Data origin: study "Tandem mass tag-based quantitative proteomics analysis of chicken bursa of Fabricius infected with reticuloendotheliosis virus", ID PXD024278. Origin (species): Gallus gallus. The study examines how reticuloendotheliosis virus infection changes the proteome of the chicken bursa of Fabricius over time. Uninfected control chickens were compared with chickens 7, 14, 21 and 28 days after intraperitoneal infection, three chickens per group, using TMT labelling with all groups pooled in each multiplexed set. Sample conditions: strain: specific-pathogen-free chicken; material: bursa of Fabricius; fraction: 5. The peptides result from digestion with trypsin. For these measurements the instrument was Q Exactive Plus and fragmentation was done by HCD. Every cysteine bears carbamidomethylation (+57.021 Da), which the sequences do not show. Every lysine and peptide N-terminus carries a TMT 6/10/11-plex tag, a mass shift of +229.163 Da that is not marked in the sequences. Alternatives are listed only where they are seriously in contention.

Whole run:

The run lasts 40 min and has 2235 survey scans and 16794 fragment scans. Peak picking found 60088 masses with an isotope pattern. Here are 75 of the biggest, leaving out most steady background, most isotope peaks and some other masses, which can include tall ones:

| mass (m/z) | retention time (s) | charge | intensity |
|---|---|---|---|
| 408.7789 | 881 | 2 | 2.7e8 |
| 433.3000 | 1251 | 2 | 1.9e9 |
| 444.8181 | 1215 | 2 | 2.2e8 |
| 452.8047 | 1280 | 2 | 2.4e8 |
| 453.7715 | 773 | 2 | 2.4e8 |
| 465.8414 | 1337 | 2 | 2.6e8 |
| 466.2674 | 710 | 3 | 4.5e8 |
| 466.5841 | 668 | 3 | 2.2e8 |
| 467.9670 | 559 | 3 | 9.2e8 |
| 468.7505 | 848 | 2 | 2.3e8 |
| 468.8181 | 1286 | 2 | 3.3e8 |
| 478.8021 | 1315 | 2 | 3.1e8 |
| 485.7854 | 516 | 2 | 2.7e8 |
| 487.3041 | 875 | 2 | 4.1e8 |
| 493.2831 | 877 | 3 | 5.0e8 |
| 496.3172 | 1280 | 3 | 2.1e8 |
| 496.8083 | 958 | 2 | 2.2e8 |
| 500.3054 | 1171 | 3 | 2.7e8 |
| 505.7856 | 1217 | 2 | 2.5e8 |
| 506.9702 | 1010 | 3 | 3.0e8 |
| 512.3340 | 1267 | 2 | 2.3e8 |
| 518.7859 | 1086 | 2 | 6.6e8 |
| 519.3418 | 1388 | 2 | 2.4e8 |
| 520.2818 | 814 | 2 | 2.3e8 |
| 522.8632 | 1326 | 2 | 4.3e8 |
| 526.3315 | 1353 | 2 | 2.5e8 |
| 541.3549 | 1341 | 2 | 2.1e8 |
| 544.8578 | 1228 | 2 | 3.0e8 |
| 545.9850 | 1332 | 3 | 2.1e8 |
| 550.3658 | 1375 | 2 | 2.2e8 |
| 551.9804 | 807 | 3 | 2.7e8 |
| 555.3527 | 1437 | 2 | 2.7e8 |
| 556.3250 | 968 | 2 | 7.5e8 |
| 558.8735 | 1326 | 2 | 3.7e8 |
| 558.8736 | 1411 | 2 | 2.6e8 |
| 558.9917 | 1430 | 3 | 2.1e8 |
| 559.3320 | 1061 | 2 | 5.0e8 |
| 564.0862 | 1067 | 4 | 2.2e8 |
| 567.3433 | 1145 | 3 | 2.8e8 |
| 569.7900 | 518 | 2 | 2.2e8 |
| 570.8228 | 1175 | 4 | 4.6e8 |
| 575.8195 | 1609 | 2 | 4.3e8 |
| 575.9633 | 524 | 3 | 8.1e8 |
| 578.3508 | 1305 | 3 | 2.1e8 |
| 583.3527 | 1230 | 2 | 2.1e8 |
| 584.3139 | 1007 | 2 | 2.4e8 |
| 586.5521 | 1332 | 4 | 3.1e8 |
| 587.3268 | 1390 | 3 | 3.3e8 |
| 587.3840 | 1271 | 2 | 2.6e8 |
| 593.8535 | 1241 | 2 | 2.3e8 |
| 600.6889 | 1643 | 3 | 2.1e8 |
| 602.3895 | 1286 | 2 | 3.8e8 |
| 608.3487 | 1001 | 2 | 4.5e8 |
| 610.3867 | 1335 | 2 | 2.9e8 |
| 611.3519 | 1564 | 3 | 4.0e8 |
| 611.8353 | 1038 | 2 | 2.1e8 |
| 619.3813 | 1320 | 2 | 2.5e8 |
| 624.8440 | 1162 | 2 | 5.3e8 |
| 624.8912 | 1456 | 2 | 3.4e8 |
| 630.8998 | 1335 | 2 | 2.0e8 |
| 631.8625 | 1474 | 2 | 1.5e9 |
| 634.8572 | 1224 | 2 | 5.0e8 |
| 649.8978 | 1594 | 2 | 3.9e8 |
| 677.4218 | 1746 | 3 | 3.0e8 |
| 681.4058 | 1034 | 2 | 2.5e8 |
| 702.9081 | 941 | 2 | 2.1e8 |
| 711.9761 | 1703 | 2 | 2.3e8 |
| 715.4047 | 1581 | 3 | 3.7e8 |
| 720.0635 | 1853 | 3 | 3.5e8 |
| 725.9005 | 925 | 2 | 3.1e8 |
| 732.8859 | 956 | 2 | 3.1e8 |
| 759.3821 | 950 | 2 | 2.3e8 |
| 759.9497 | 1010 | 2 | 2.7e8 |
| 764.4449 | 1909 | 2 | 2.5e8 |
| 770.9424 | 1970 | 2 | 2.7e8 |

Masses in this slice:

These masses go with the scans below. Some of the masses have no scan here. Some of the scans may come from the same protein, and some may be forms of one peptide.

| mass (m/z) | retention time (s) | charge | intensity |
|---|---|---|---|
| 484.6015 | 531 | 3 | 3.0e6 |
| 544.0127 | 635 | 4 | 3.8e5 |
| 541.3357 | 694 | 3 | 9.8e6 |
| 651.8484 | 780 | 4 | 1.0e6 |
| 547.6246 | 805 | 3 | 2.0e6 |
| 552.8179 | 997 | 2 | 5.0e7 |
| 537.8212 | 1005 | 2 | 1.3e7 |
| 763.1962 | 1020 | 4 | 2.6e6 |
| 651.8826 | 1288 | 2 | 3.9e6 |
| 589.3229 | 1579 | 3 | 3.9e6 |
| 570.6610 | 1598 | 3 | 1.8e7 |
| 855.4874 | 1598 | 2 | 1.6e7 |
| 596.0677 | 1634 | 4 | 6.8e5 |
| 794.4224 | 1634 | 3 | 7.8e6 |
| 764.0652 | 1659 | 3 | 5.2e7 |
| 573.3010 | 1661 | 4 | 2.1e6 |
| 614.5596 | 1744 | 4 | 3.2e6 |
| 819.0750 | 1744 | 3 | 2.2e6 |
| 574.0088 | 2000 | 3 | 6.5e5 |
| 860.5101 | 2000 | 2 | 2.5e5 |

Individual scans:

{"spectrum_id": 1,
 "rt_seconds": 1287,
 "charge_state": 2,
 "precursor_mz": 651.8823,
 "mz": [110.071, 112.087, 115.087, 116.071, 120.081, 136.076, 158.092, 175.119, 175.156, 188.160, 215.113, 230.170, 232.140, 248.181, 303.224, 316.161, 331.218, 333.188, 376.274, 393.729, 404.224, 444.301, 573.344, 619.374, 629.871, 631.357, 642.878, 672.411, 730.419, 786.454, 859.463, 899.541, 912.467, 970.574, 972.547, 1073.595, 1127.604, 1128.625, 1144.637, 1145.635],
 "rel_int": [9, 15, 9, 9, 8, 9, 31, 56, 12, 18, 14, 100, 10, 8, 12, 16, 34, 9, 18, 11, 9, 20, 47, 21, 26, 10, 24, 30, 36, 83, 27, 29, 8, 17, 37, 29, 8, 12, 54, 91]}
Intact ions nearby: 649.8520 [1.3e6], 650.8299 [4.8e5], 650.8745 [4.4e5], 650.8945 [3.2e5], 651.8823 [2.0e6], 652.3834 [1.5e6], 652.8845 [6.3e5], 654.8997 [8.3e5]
Rank 1: TLEVNLATGR
Estimated confidence: 99%
Other contenders: none
From: RNA binding motif protein 6 (RBM6, A0A1D5PAD2)
Peak identities:
112.087	immonium R-NH3
158.092	y1-NH3
175.119	y1
215.113	y2-NH3
230.170	intact tag
232.140	y2
303.224	a1
316.161	y3-NH3
331.218	b1
333.188	y3
404.224	y4
444.301	b2
573.344	b3
631.357	y6
642.878	p-H2O(2+)
672.411	b4
730.419	y7
786.454	b5
859.463	y8
899.541	b6
970.574	b7
972.547	y9

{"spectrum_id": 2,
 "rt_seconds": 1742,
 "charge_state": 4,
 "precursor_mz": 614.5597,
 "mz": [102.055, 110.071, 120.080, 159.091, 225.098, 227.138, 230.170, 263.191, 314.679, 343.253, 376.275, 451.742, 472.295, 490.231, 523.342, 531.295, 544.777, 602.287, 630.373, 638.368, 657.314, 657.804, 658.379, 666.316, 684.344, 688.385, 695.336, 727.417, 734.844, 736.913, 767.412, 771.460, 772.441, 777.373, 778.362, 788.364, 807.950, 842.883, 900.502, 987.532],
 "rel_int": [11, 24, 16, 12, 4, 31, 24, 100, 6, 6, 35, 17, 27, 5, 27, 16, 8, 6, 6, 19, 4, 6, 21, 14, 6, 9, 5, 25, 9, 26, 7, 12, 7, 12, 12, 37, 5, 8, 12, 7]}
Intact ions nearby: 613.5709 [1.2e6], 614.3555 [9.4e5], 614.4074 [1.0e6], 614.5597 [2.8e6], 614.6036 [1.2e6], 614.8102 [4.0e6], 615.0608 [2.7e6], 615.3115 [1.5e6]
Rank 1: IEWLESHQDADIEDFK plus a sodium ion in place of a proton (+21.982 Da), site not determined
Estimated confidence: 90%
Other contenders: none
From: Endoplasmic reticulum chaperone BiP (HSPA5, Q90593)
Peak identities:
102.055	immonium E
110.071	immonium H
120.080	immonium F
159.091	immonium W
225.098	internal SH
230.170	intact tag
343.253	b1
376.275	y1
472.295	b2
490.231	y10(3+)
523.342	y2
544.777	y7(2+)
602.287	y8(2+)
630.373	a3
638.368	y3
657.314	y9-H2O(2+)
657.804	y9-NH3(2+)
658.379	b3
666.316	y9(2+)
684.344	b9(2+)
734.844	y10(2+)
767.412	y4
771.460	b4
778.362	y11(2+)
788.364	b11(2+)
842.883	y12(2+)
900.502	b5
987.532	b6

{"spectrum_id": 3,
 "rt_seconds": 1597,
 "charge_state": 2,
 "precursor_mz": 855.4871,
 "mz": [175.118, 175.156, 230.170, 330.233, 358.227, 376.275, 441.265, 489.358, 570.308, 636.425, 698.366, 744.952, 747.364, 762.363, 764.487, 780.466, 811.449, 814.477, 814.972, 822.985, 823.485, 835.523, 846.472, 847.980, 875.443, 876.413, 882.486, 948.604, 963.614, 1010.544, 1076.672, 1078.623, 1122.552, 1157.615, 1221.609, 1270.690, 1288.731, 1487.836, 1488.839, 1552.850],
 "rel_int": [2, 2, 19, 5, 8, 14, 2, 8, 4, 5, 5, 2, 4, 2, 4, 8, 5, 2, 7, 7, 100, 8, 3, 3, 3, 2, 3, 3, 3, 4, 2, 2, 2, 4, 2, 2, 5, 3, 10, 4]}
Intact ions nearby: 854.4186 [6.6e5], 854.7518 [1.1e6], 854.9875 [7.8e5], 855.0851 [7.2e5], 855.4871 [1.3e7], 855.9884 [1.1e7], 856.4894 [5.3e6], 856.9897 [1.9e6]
Rank 1: QM(+15.99)EQIAQFLK
Estimated confidence: 99%
Other contenders: none
From: Transgelin (TAGLN, P19966)
Peak identities:
230.170	intact tag
330.233	a1
358.227	b1
376.275	y1
441.265	b2-CH4SO
489.358	y2
570.308	b3-CH4SO
636.425	y3
698.366	b4-CH4SO
762.363	b4
764.487	y4
811.449	b5-CH4SO
823.485	p-CH4SO(2+)
835.523	y5
846.472	p-H2O(2+)
875.443	b5
882.486	b6-CH4SO
948.604	y6
1010.544	b7-CH4SO
1076.672	y7
1157.615	b8-CH4SO
1221.609	b8
1270.690	b9-CH4SO

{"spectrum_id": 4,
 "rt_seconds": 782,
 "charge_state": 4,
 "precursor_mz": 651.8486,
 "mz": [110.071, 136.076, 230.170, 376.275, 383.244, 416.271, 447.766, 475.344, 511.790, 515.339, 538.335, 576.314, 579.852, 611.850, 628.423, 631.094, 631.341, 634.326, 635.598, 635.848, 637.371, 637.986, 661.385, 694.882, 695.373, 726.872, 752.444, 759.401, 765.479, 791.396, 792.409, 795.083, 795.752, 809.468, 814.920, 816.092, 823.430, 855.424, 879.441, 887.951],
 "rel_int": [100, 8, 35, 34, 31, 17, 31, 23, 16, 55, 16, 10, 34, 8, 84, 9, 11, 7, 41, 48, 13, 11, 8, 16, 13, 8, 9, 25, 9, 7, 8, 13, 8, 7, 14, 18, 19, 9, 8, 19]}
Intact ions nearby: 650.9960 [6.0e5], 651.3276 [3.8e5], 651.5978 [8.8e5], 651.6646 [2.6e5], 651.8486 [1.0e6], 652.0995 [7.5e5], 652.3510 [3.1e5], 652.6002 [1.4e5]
Rank 1: SVVIHEQEDDM(+15.99)GKGNNK selected as M+1
Estimated confidence: 99%
Other contenders: none
From: Superoxide dismutase [Cu-Zn] (SOD3, A0A8V0YC78)
Peak identities:
110.071	immonium H
230.170	intact tag
376.275	y1
383.244	b5(2+)
416.271	b2
447.766	b6(2+)
511.790	b7(2+)
515.339	b3
538.335	y6(2+)
576.314	b8(2+)
579.852	y7-CH4SO(2+)
611.850	y7(2+)
628.423	b4
635.598	p-CH4SO(4+)
635.848	p-CH4SO(4+) M+1
661.385	y4
694.882	y9-CH4SO(2+)
726.872	y9(2+)
759.401	y10-CH4SO(2+)
765.479	b5
791.396	y10(2+)
823.430	y11-CH4SO(2+)
855.424	y11(2+)

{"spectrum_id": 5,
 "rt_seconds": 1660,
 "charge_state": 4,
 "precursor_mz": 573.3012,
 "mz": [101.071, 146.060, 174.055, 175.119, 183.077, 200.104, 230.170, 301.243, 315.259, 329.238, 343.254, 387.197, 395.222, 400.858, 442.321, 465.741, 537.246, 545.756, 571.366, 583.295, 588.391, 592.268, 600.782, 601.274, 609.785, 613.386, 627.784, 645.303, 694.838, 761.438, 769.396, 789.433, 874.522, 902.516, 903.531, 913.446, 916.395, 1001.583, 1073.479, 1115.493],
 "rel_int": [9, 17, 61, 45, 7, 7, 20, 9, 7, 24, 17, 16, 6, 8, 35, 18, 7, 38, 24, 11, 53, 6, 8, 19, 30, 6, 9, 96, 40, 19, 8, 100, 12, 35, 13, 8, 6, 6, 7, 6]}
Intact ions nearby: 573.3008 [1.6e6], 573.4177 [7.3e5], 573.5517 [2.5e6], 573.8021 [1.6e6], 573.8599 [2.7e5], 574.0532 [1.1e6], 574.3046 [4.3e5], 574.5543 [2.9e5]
Rank 1: LVEW(+31.99)IVAQCGSSVGRPDR
Estimated confidence: 90%
Other contenders: none
From: Transgelin (TAGLN, P19966)
Peak identities:
101.071	immonium Q
175.119	y1
200.104	internal AQ
230.170	intact tag
315.259	a1
343.254	b1
387.197	y3
442.321	b2
465.741	y9(2+)
537.246	y10-NH3(2+)
545.756	y10(2+)
571.366	b3
583.295	y5-NH3
600.782	y11-H2O(2+)
601.274	y11-NH3(2+)
609.785	y11(2+)
645.303	y12(2+)
694.838	y13(2+)
761.438	a4
769.396	y7-NH3
789.433	b4
874.522	a5
902.516	b5
913.446	y9-NH3
1001.583	b6
1073.479	y10-NH3

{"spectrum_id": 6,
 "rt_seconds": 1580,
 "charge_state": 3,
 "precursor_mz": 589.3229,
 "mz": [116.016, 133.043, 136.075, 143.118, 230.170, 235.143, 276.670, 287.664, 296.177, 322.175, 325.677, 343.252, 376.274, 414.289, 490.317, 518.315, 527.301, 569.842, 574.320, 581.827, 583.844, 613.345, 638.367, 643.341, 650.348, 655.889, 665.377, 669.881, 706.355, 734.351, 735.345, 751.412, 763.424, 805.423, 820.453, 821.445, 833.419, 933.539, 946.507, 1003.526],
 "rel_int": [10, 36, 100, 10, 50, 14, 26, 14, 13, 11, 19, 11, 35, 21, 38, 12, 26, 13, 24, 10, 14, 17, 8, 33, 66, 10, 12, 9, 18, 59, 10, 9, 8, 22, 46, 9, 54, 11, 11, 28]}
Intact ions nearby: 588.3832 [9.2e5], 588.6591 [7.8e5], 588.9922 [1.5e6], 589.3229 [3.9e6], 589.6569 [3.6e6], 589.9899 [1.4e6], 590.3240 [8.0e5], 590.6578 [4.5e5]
Rank 1: LACCVIGICNK
Estimated confidence: 99%
Other contenders: none
From: Superoxide dismutase [Cu-Zn] (SOD3, A0A8V0YC78)
Peak identities:
133.043	immonium C(cam)
230.170	intact tag
325.677	y3(2+)
343.252	b1
376.274	y1
414.289	b2
490.317	y2
574.320	b3
650.348	y3
706.355	a4
734.351	b4
763.424	y4
805.423	a5
820.453	y5
833.419	b5
933.539	y6
946.507	b6
1003.526	b7

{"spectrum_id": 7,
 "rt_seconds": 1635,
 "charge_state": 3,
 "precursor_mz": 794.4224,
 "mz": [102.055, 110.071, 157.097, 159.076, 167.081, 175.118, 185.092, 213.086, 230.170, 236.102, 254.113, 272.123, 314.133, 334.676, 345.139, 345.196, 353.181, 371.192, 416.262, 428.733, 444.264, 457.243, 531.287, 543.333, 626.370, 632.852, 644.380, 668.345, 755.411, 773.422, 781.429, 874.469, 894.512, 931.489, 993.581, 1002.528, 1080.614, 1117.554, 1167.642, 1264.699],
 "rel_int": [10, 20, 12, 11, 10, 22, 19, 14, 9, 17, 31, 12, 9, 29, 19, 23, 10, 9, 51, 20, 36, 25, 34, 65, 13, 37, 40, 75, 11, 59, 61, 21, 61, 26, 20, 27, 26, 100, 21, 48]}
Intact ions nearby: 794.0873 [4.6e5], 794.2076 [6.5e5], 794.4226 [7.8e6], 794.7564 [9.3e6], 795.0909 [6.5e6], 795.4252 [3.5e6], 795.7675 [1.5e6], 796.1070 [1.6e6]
Rank 1: DVVTETGADPSSVLLHDIQR
Estimated confidence: 99%
Other contenders: none
From: Superoxide dismutase [Cu-Zn] (SOD3, A0A8V0YC78)
Peak identities:
102.055	immonium E
110.071	immonium H
157.097	internal PS-CO
159.076	internal TG
167.081	internal PS-H2O
175.118	y1
185.092	internal PS
213.086	internal DP
230.170	intact tag
254.113	internal PSS-H2O
272.123	internal PSS
334.676	y5(2+)
345.139	internal TGAD
345.196	b1
371.192	internal PSSV
416.262	y3
444.264	b2
531.287	y4
543.333	b3
626.370	b4-H2O
632.852	y11(2+)
644.380	b4
668.345	y5
755.411	b5-H2O
773.422	b5
781.429	y6
874.469	b6
894.512	y7
931.489	b7
993.581	y8
1002.528	b8
1080.614	y9
1117.554	b9
1167.642	y10
1264.699	y11

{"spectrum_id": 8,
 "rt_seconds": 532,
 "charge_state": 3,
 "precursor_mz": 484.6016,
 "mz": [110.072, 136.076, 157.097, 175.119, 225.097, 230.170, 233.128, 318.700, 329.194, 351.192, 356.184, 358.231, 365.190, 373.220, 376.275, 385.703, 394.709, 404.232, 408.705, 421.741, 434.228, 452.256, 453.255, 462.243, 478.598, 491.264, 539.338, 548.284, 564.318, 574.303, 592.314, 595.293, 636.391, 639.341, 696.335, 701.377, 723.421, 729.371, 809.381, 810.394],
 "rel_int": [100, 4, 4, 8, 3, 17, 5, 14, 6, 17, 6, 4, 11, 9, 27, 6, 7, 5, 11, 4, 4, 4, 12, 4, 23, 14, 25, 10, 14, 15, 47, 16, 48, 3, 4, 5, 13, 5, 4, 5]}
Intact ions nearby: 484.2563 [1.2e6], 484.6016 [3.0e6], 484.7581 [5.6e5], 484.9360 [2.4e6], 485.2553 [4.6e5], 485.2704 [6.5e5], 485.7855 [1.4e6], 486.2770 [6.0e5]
Rank 1: SSSTHSPYK
Estimated confidence: 99%
Other contenders: none
From: DNA polymerase alpha subunit B (POLA2, A0A8V0XAW7)
Peak identities:
110.072	immonium H
136.076	immonium Y
225.097	internal HS
230.170	intact tag
318.700	y3(2+)
356.184	b5-H2O(2+)
365.190	b5(2+)
376.275	y1
404.232	b2
408.705	b6(2+)
421.741	y5-H2O(2+)
478.598	p-H2O(3+)
491.264	b3
539.338	y2
564.318	a4
574.303	b4-H2O
592.314	b4
636.391	y3
701.377	a5
723.421	y4
729.371	b5

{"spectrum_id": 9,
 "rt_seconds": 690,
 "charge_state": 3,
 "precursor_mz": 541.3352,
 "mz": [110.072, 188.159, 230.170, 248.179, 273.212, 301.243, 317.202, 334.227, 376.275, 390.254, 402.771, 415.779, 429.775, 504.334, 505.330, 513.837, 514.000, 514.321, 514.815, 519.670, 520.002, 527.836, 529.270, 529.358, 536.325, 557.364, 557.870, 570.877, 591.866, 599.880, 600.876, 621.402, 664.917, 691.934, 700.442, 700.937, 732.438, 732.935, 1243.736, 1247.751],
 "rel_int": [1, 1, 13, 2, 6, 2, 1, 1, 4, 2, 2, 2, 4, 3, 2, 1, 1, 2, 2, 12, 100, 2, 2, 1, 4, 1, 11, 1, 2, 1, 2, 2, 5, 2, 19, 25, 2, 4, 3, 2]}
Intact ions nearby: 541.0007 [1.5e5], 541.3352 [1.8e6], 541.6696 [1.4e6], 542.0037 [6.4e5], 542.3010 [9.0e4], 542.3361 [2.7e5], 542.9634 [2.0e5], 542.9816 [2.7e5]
Rank 1: STM(+15.99)KPVQK
Estimated confidence: 90%
Other contenders: none
From: Endoplasmic reticulum chaperone BiP (HSPA5, Q90593)
Peak identities:
230.170	intact tag
317.202	b1
376.275	y1
390.254	a2
504.334	y2
520.002	p-CH4SO(3+)
529.358	y5(2+)

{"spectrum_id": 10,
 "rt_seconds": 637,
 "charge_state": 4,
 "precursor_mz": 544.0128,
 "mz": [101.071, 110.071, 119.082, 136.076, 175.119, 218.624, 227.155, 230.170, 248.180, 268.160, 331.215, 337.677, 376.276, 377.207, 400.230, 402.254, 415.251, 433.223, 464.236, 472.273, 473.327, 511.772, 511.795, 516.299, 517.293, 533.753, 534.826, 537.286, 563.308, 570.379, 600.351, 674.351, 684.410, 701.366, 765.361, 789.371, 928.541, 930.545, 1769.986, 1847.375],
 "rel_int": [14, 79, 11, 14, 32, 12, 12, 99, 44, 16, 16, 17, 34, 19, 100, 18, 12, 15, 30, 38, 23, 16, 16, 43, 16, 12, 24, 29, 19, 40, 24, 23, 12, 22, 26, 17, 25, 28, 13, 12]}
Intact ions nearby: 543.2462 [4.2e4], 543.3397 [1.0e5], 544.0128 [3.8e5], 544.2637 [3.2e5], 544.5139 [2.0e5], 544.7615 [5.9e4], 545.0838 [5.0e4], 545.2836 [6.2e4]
Rank 1: M(+15.99)SVSDTQLNYN(+0.98)HHPQR
Estimated confidence: 98%
Other contenders: none
From: RING-type E3 ubiquitin transferase (TRIM25, A0A8V1AMT6)
Peak identities:
101.071	immonium Q
110.071	immonium H
136.076	immonium Y
175.119	y1
230.170	intact tag
337.677	y5(2+)
377.207	b1
400.230	y3
464.236	b2
533.753	y8(2+)
537.286	y4
563.308	b3
674.351	y5
701.366	b5-CH4SO
765.361	b5
789.371	y6

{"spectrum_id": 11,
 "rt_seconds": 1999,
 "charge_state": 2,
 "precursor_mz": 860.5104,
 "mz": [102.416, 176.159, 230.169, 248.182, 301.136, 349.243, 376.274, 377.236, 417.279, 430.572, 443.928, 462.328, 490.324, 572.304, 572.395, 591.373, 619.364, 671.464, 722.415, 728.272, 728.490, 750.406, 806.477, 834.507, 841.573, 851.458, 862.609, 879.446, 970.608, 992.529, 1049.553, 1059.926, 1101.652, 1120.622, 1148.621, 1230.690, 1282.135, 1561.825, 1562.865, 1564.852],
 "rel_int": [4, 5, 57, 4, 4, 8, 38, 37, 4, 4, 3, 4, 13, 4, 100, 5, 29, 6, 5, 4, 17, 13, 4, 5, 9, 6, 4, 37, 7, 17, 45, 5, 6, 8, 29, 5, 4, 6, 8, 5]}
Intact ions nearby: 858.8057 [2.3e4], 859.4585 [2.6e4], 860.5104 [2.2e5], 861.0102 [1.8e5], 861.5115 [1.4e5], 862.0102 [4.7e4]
Rank 1: FIEMELGVPVK
Estimated confidence: 99%
Other contenders: none
From: Adenylosuccinate synthetase isozyme 2 (ADSS2, A0A1D5PL45)
Peak identities:
230.169	intact tag
349.243	a1
376.274	y1
377.236	b1
462.328	a2
490.324	b2
572.395	y3
591.373	a3
619.364	b3
671.464	y4
728.490	y5
750.406	b4
841.573	y6
851.458	a5
879.446	b5
970.608	y7
992.529	b6
1049.553	b7
1101.652	y8
1120.622	a8
1148.621	b8
1230.690	y9

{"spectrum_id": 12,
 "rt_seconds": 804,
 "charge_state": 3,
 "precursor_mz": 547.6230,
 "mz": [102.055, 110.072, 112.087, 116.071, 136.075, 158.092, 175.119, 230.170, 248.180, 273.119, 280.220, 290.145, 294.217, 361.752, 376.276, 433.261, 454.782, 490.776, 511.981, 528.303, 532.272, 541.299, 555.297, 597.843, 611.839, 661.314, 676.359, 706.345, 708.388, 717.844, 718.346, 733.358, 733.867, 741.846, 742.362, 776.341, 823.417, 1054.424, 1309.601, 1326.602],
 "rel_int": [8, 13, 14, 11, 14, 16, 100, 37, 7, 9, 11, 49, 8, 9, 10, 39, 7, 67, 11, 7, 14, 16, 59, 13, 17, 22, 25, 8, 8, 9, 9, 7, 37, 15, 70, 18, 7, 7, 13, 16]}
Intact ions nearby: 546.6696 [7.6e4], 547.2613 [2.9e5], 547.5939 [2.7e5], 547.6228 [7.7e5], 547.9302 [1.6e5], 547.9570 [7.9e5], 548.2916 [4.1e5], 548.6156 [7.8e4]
Rank 1: KYDDELEDR
Estimated confidence: 99%
Other contenders: none
From: Transgelin (TAGLN, P19966)
Peak identities:
102.055	immonium E
112.087	immonium R-NH3
136.075	immonium Y
158.092	y1-NH3
175.119	y1
230.170	intact tag
273.119	y2-NH3
290.145	y2
294.217	b1(2+)
433.261	b3(2+)
490.776	b4(2+)
532.272	y4
555.297	b5(2+)
611.839	b6(2+)
661.314	y5
676.359	b7(2+)
733.867	b8(2+)
776.341	y6
1054.424	y8

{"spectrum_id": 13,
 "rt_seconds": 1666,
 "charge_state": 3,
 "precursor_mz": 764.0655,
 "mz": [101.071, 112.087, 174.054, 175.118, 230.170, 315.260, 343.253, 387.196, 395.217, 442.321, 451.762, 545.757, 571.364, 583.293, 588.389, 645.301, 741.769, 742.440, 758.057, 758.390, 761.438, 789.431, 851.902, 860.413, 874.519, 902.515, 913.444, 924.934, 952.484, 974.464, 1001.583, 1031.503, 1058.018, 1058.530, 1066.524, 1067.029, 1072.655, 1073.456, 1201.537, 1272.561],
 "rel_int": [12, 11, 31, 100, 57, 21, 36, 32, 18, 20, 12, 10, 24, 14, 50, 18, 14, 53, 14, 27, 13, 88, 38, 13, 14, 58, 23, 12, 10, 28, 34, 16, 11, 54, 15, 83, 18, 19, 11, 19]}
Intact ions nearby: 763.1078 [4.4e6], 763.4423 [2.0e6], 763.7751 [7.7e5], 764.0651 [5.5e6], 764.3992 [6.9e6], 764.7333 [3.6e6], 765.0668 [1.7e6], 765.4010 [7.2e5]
The same neutral mass as scan 5, at another charge and at about the same time. Shared peaks include scan 5's b3, b4, b5, b6, y1, y3, y10(2+) and y12(2+).
Rank 1: LVEW(+31.99)IVAQCGSSVGRPDR
Estimated confidence: 90%
Other contenders: none
From: Transgelin (TAGLN, P19966)
Peak identities:
101.071	immonium Q
112.087	immonium R-NH3
175.118	y1
230.170	intact tag
315.260	a1
343.253	b1
387.196	y3
442.321	b2
545.757	y10(2+)
571.364	b3
583.293	y5-NH3
645.301	y12(2+)
758.057	p-H2O(3+)
758.390	p-NH3(3+)
761.438	a4
789.431	b4
851.902	y15-NH3(2+)
860.413	y15(2+)
874.519	a5
902.515	b5
913.444	y9-NH3
924.934	y16(2+)
974.464	y17(2+)
1001.583	b6
1058.530	b17(2+)
1201.537	y11-NH3
1272.561	y12-NH3

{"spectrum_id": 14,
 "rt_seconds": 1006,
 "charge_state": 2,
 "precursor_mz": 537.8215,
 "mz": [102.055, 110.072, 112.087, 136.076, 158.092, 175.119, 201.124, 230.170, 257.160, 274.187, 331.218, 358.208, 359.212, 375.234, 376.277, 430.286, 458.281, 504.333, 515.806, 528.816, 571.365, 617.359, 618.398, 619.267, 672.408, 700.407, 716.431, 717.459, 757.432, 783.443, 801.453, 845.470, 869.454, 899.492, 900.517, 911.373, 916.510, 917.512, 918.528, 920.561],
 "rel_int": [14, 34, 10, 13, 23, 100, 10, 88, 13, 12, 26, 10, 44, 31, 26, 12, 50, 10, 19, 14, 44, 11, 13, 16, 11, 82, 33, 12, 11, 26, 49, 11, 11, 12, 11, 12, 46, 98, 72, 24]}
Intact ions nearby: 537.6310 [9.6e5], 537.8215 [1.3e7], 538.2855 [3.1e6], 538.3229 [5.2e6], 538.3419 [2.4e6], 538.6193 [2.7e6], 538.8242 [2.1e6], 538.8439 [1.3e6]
Rank 1: EVLETVR
Estimated confidence: 99%
Other contenders: none
From: N-fatty-acyl-amino acid synthase/hydrolase PM20D1 (PM20D1, Q5ZL18)
Peak identities:
102.055	immonium E
112.087	immonium R-NH3
158.092	y1-NH3
175.119	y1
201.124	internal TV
230.170	intact tag
257.160	y2-NH3
274.187	y2
331.218	a1
358.208	y3-NH3
359.212	b1
375.234	y3
430.286	a2
458.281	b2
528.816	p-H2O(2+)
571.365	b3
617.359	y5
672.408	a4
700.407	b4
716.431	y6
783.443	b5-H2O
801.453	b5
900.517	b6

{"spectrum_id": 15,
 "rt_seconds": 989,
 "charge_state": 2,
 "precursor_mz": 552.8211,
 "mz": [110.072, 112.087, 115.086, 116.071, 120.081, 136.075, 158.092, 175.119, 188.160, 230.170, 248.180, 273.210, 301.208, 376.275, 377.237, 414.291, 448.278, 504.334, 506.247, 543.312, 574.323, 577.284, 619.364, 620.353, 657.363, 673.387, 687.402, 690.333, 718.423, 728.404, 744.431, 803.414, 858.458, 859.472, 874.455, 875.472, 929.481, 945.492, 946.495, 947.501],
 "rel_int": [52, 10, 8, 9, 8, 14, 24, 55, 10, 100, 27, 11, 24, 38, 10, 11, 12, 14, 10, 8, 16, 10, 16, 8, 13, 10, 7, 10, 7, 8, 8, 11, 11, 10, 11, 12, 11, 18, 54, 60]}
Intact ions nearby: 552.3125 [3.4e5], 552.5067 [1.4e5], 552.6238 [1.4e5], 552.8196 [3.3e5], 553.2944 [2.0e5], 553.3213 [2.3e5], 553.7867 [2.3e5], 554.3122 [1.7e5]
Rank 1: AICLGGGAR selected as M+1
Estimated confidence: 90%
Other contenders: none
From: 3-hydroxy-3-methylglutaryl coenzyme A reductase (HMGCR, A0A8V0Y352)
Peak identities:
112.087	immonium R-NH3
158.092	y1-NH3
175.119	y1
230.170	intact tag
273.210	a1
301.208	b1
414.291	b2
543.312	p-H2O(2+)
574.323	b3
687.402	b4
690.333	y7
744.431	b5
803.414	y8
858.458	b7

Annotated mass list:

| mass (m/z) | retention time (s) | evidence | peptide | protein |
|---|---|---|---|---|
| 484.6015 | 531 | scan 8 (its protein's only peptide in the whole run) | SSSTHSPYK | POLA2 (rests on one peptide) |
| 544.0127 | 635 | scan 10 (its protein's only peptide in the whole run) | M(+15.99)SVSDTQLNYN(+0.98)HHPQR | TRIM25 (rests on one peptide) |
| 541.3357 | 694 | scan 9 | STM(+15.99)KPVQK | HSPA5 |
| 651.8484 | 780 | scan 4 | SVVIHEQEDDM(+15.99)GKGNNK selected as M+1 | SOD3 |
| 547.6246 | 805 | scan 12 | KYDDELEDR | TAGLN |
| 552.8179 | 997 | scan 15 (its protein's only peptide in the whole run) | AICLGGGAR selected as M+1 | HMGCR (rests on one peptide) |
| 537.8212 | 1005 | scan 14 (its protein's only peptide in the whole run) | EVLETVR | PM20D1 (rests on one peptide) |
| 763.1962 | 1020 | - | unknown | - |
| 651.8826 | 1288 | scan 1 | TLEVNLATGR | RBM6 |
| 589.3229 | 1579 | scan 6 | LACCVIGICNK | SOD3 |
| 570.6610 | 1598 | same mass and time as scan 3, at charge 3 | QM(+15.99)EQIAQFLK | TAGLN |
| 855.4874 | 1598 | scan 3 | QM(+15.99)EQIAQFLK | TAGLN |
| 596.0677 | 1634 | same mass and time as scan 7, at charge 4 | DVVTETGADPSSVLLHDIQR | SOD3 |
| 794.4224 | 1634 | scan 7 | DVVTETGADPSSVLLHDIQR | SOD3 |
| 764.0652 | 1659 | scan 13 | LVEW(+31.99)IVAQCGSSVGRPDR | TAGLN |
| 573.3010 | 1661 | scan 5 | LVEW(+31.99)IVAQCGSSVGRPDR | TAGLN |
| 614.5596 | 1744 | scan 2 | IEWLESHQDADIEDFK with a sodium ion in place of a proton (+21.982 Da); the site is not settled | HSPA5 |
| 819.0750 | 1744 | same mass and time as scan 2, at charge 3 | IEWLESHQDADIEDFK with a sodium ion in place of a proton (+21.982 Da) (unlocalised) | HSPA5 |
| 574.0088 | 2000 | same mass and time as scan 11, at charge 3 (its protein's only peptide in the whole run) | FIEMELGVPVK | ADSS2 (rests on one peptide) |
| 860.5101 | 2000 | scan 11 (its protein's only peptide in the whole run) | FIEMELGVPVK | ADSS2 (rests on one peptide) |

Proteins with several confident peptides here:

- Scans 2 and 9: 2 peptides of Endoplasmic reticulum chaperone BiP (HSPA5, Q90593). These scans cover residues 335-342 and 600-615 of its 652 residues.
- Scans 3, 5, 12 and 13: 3 peptides of Transgelin (TAGLN, P19966). These scans cover residues 21-47 and 90-99 of its 200 residues.
- Scans 4, 6 and 7: 3 peptides of Superoxide dismutase [Cu-Zn] (SOD3, A0A8V0YC78). These scans cover residues 17-36, 177-193 and 205-215 of its 268 residues.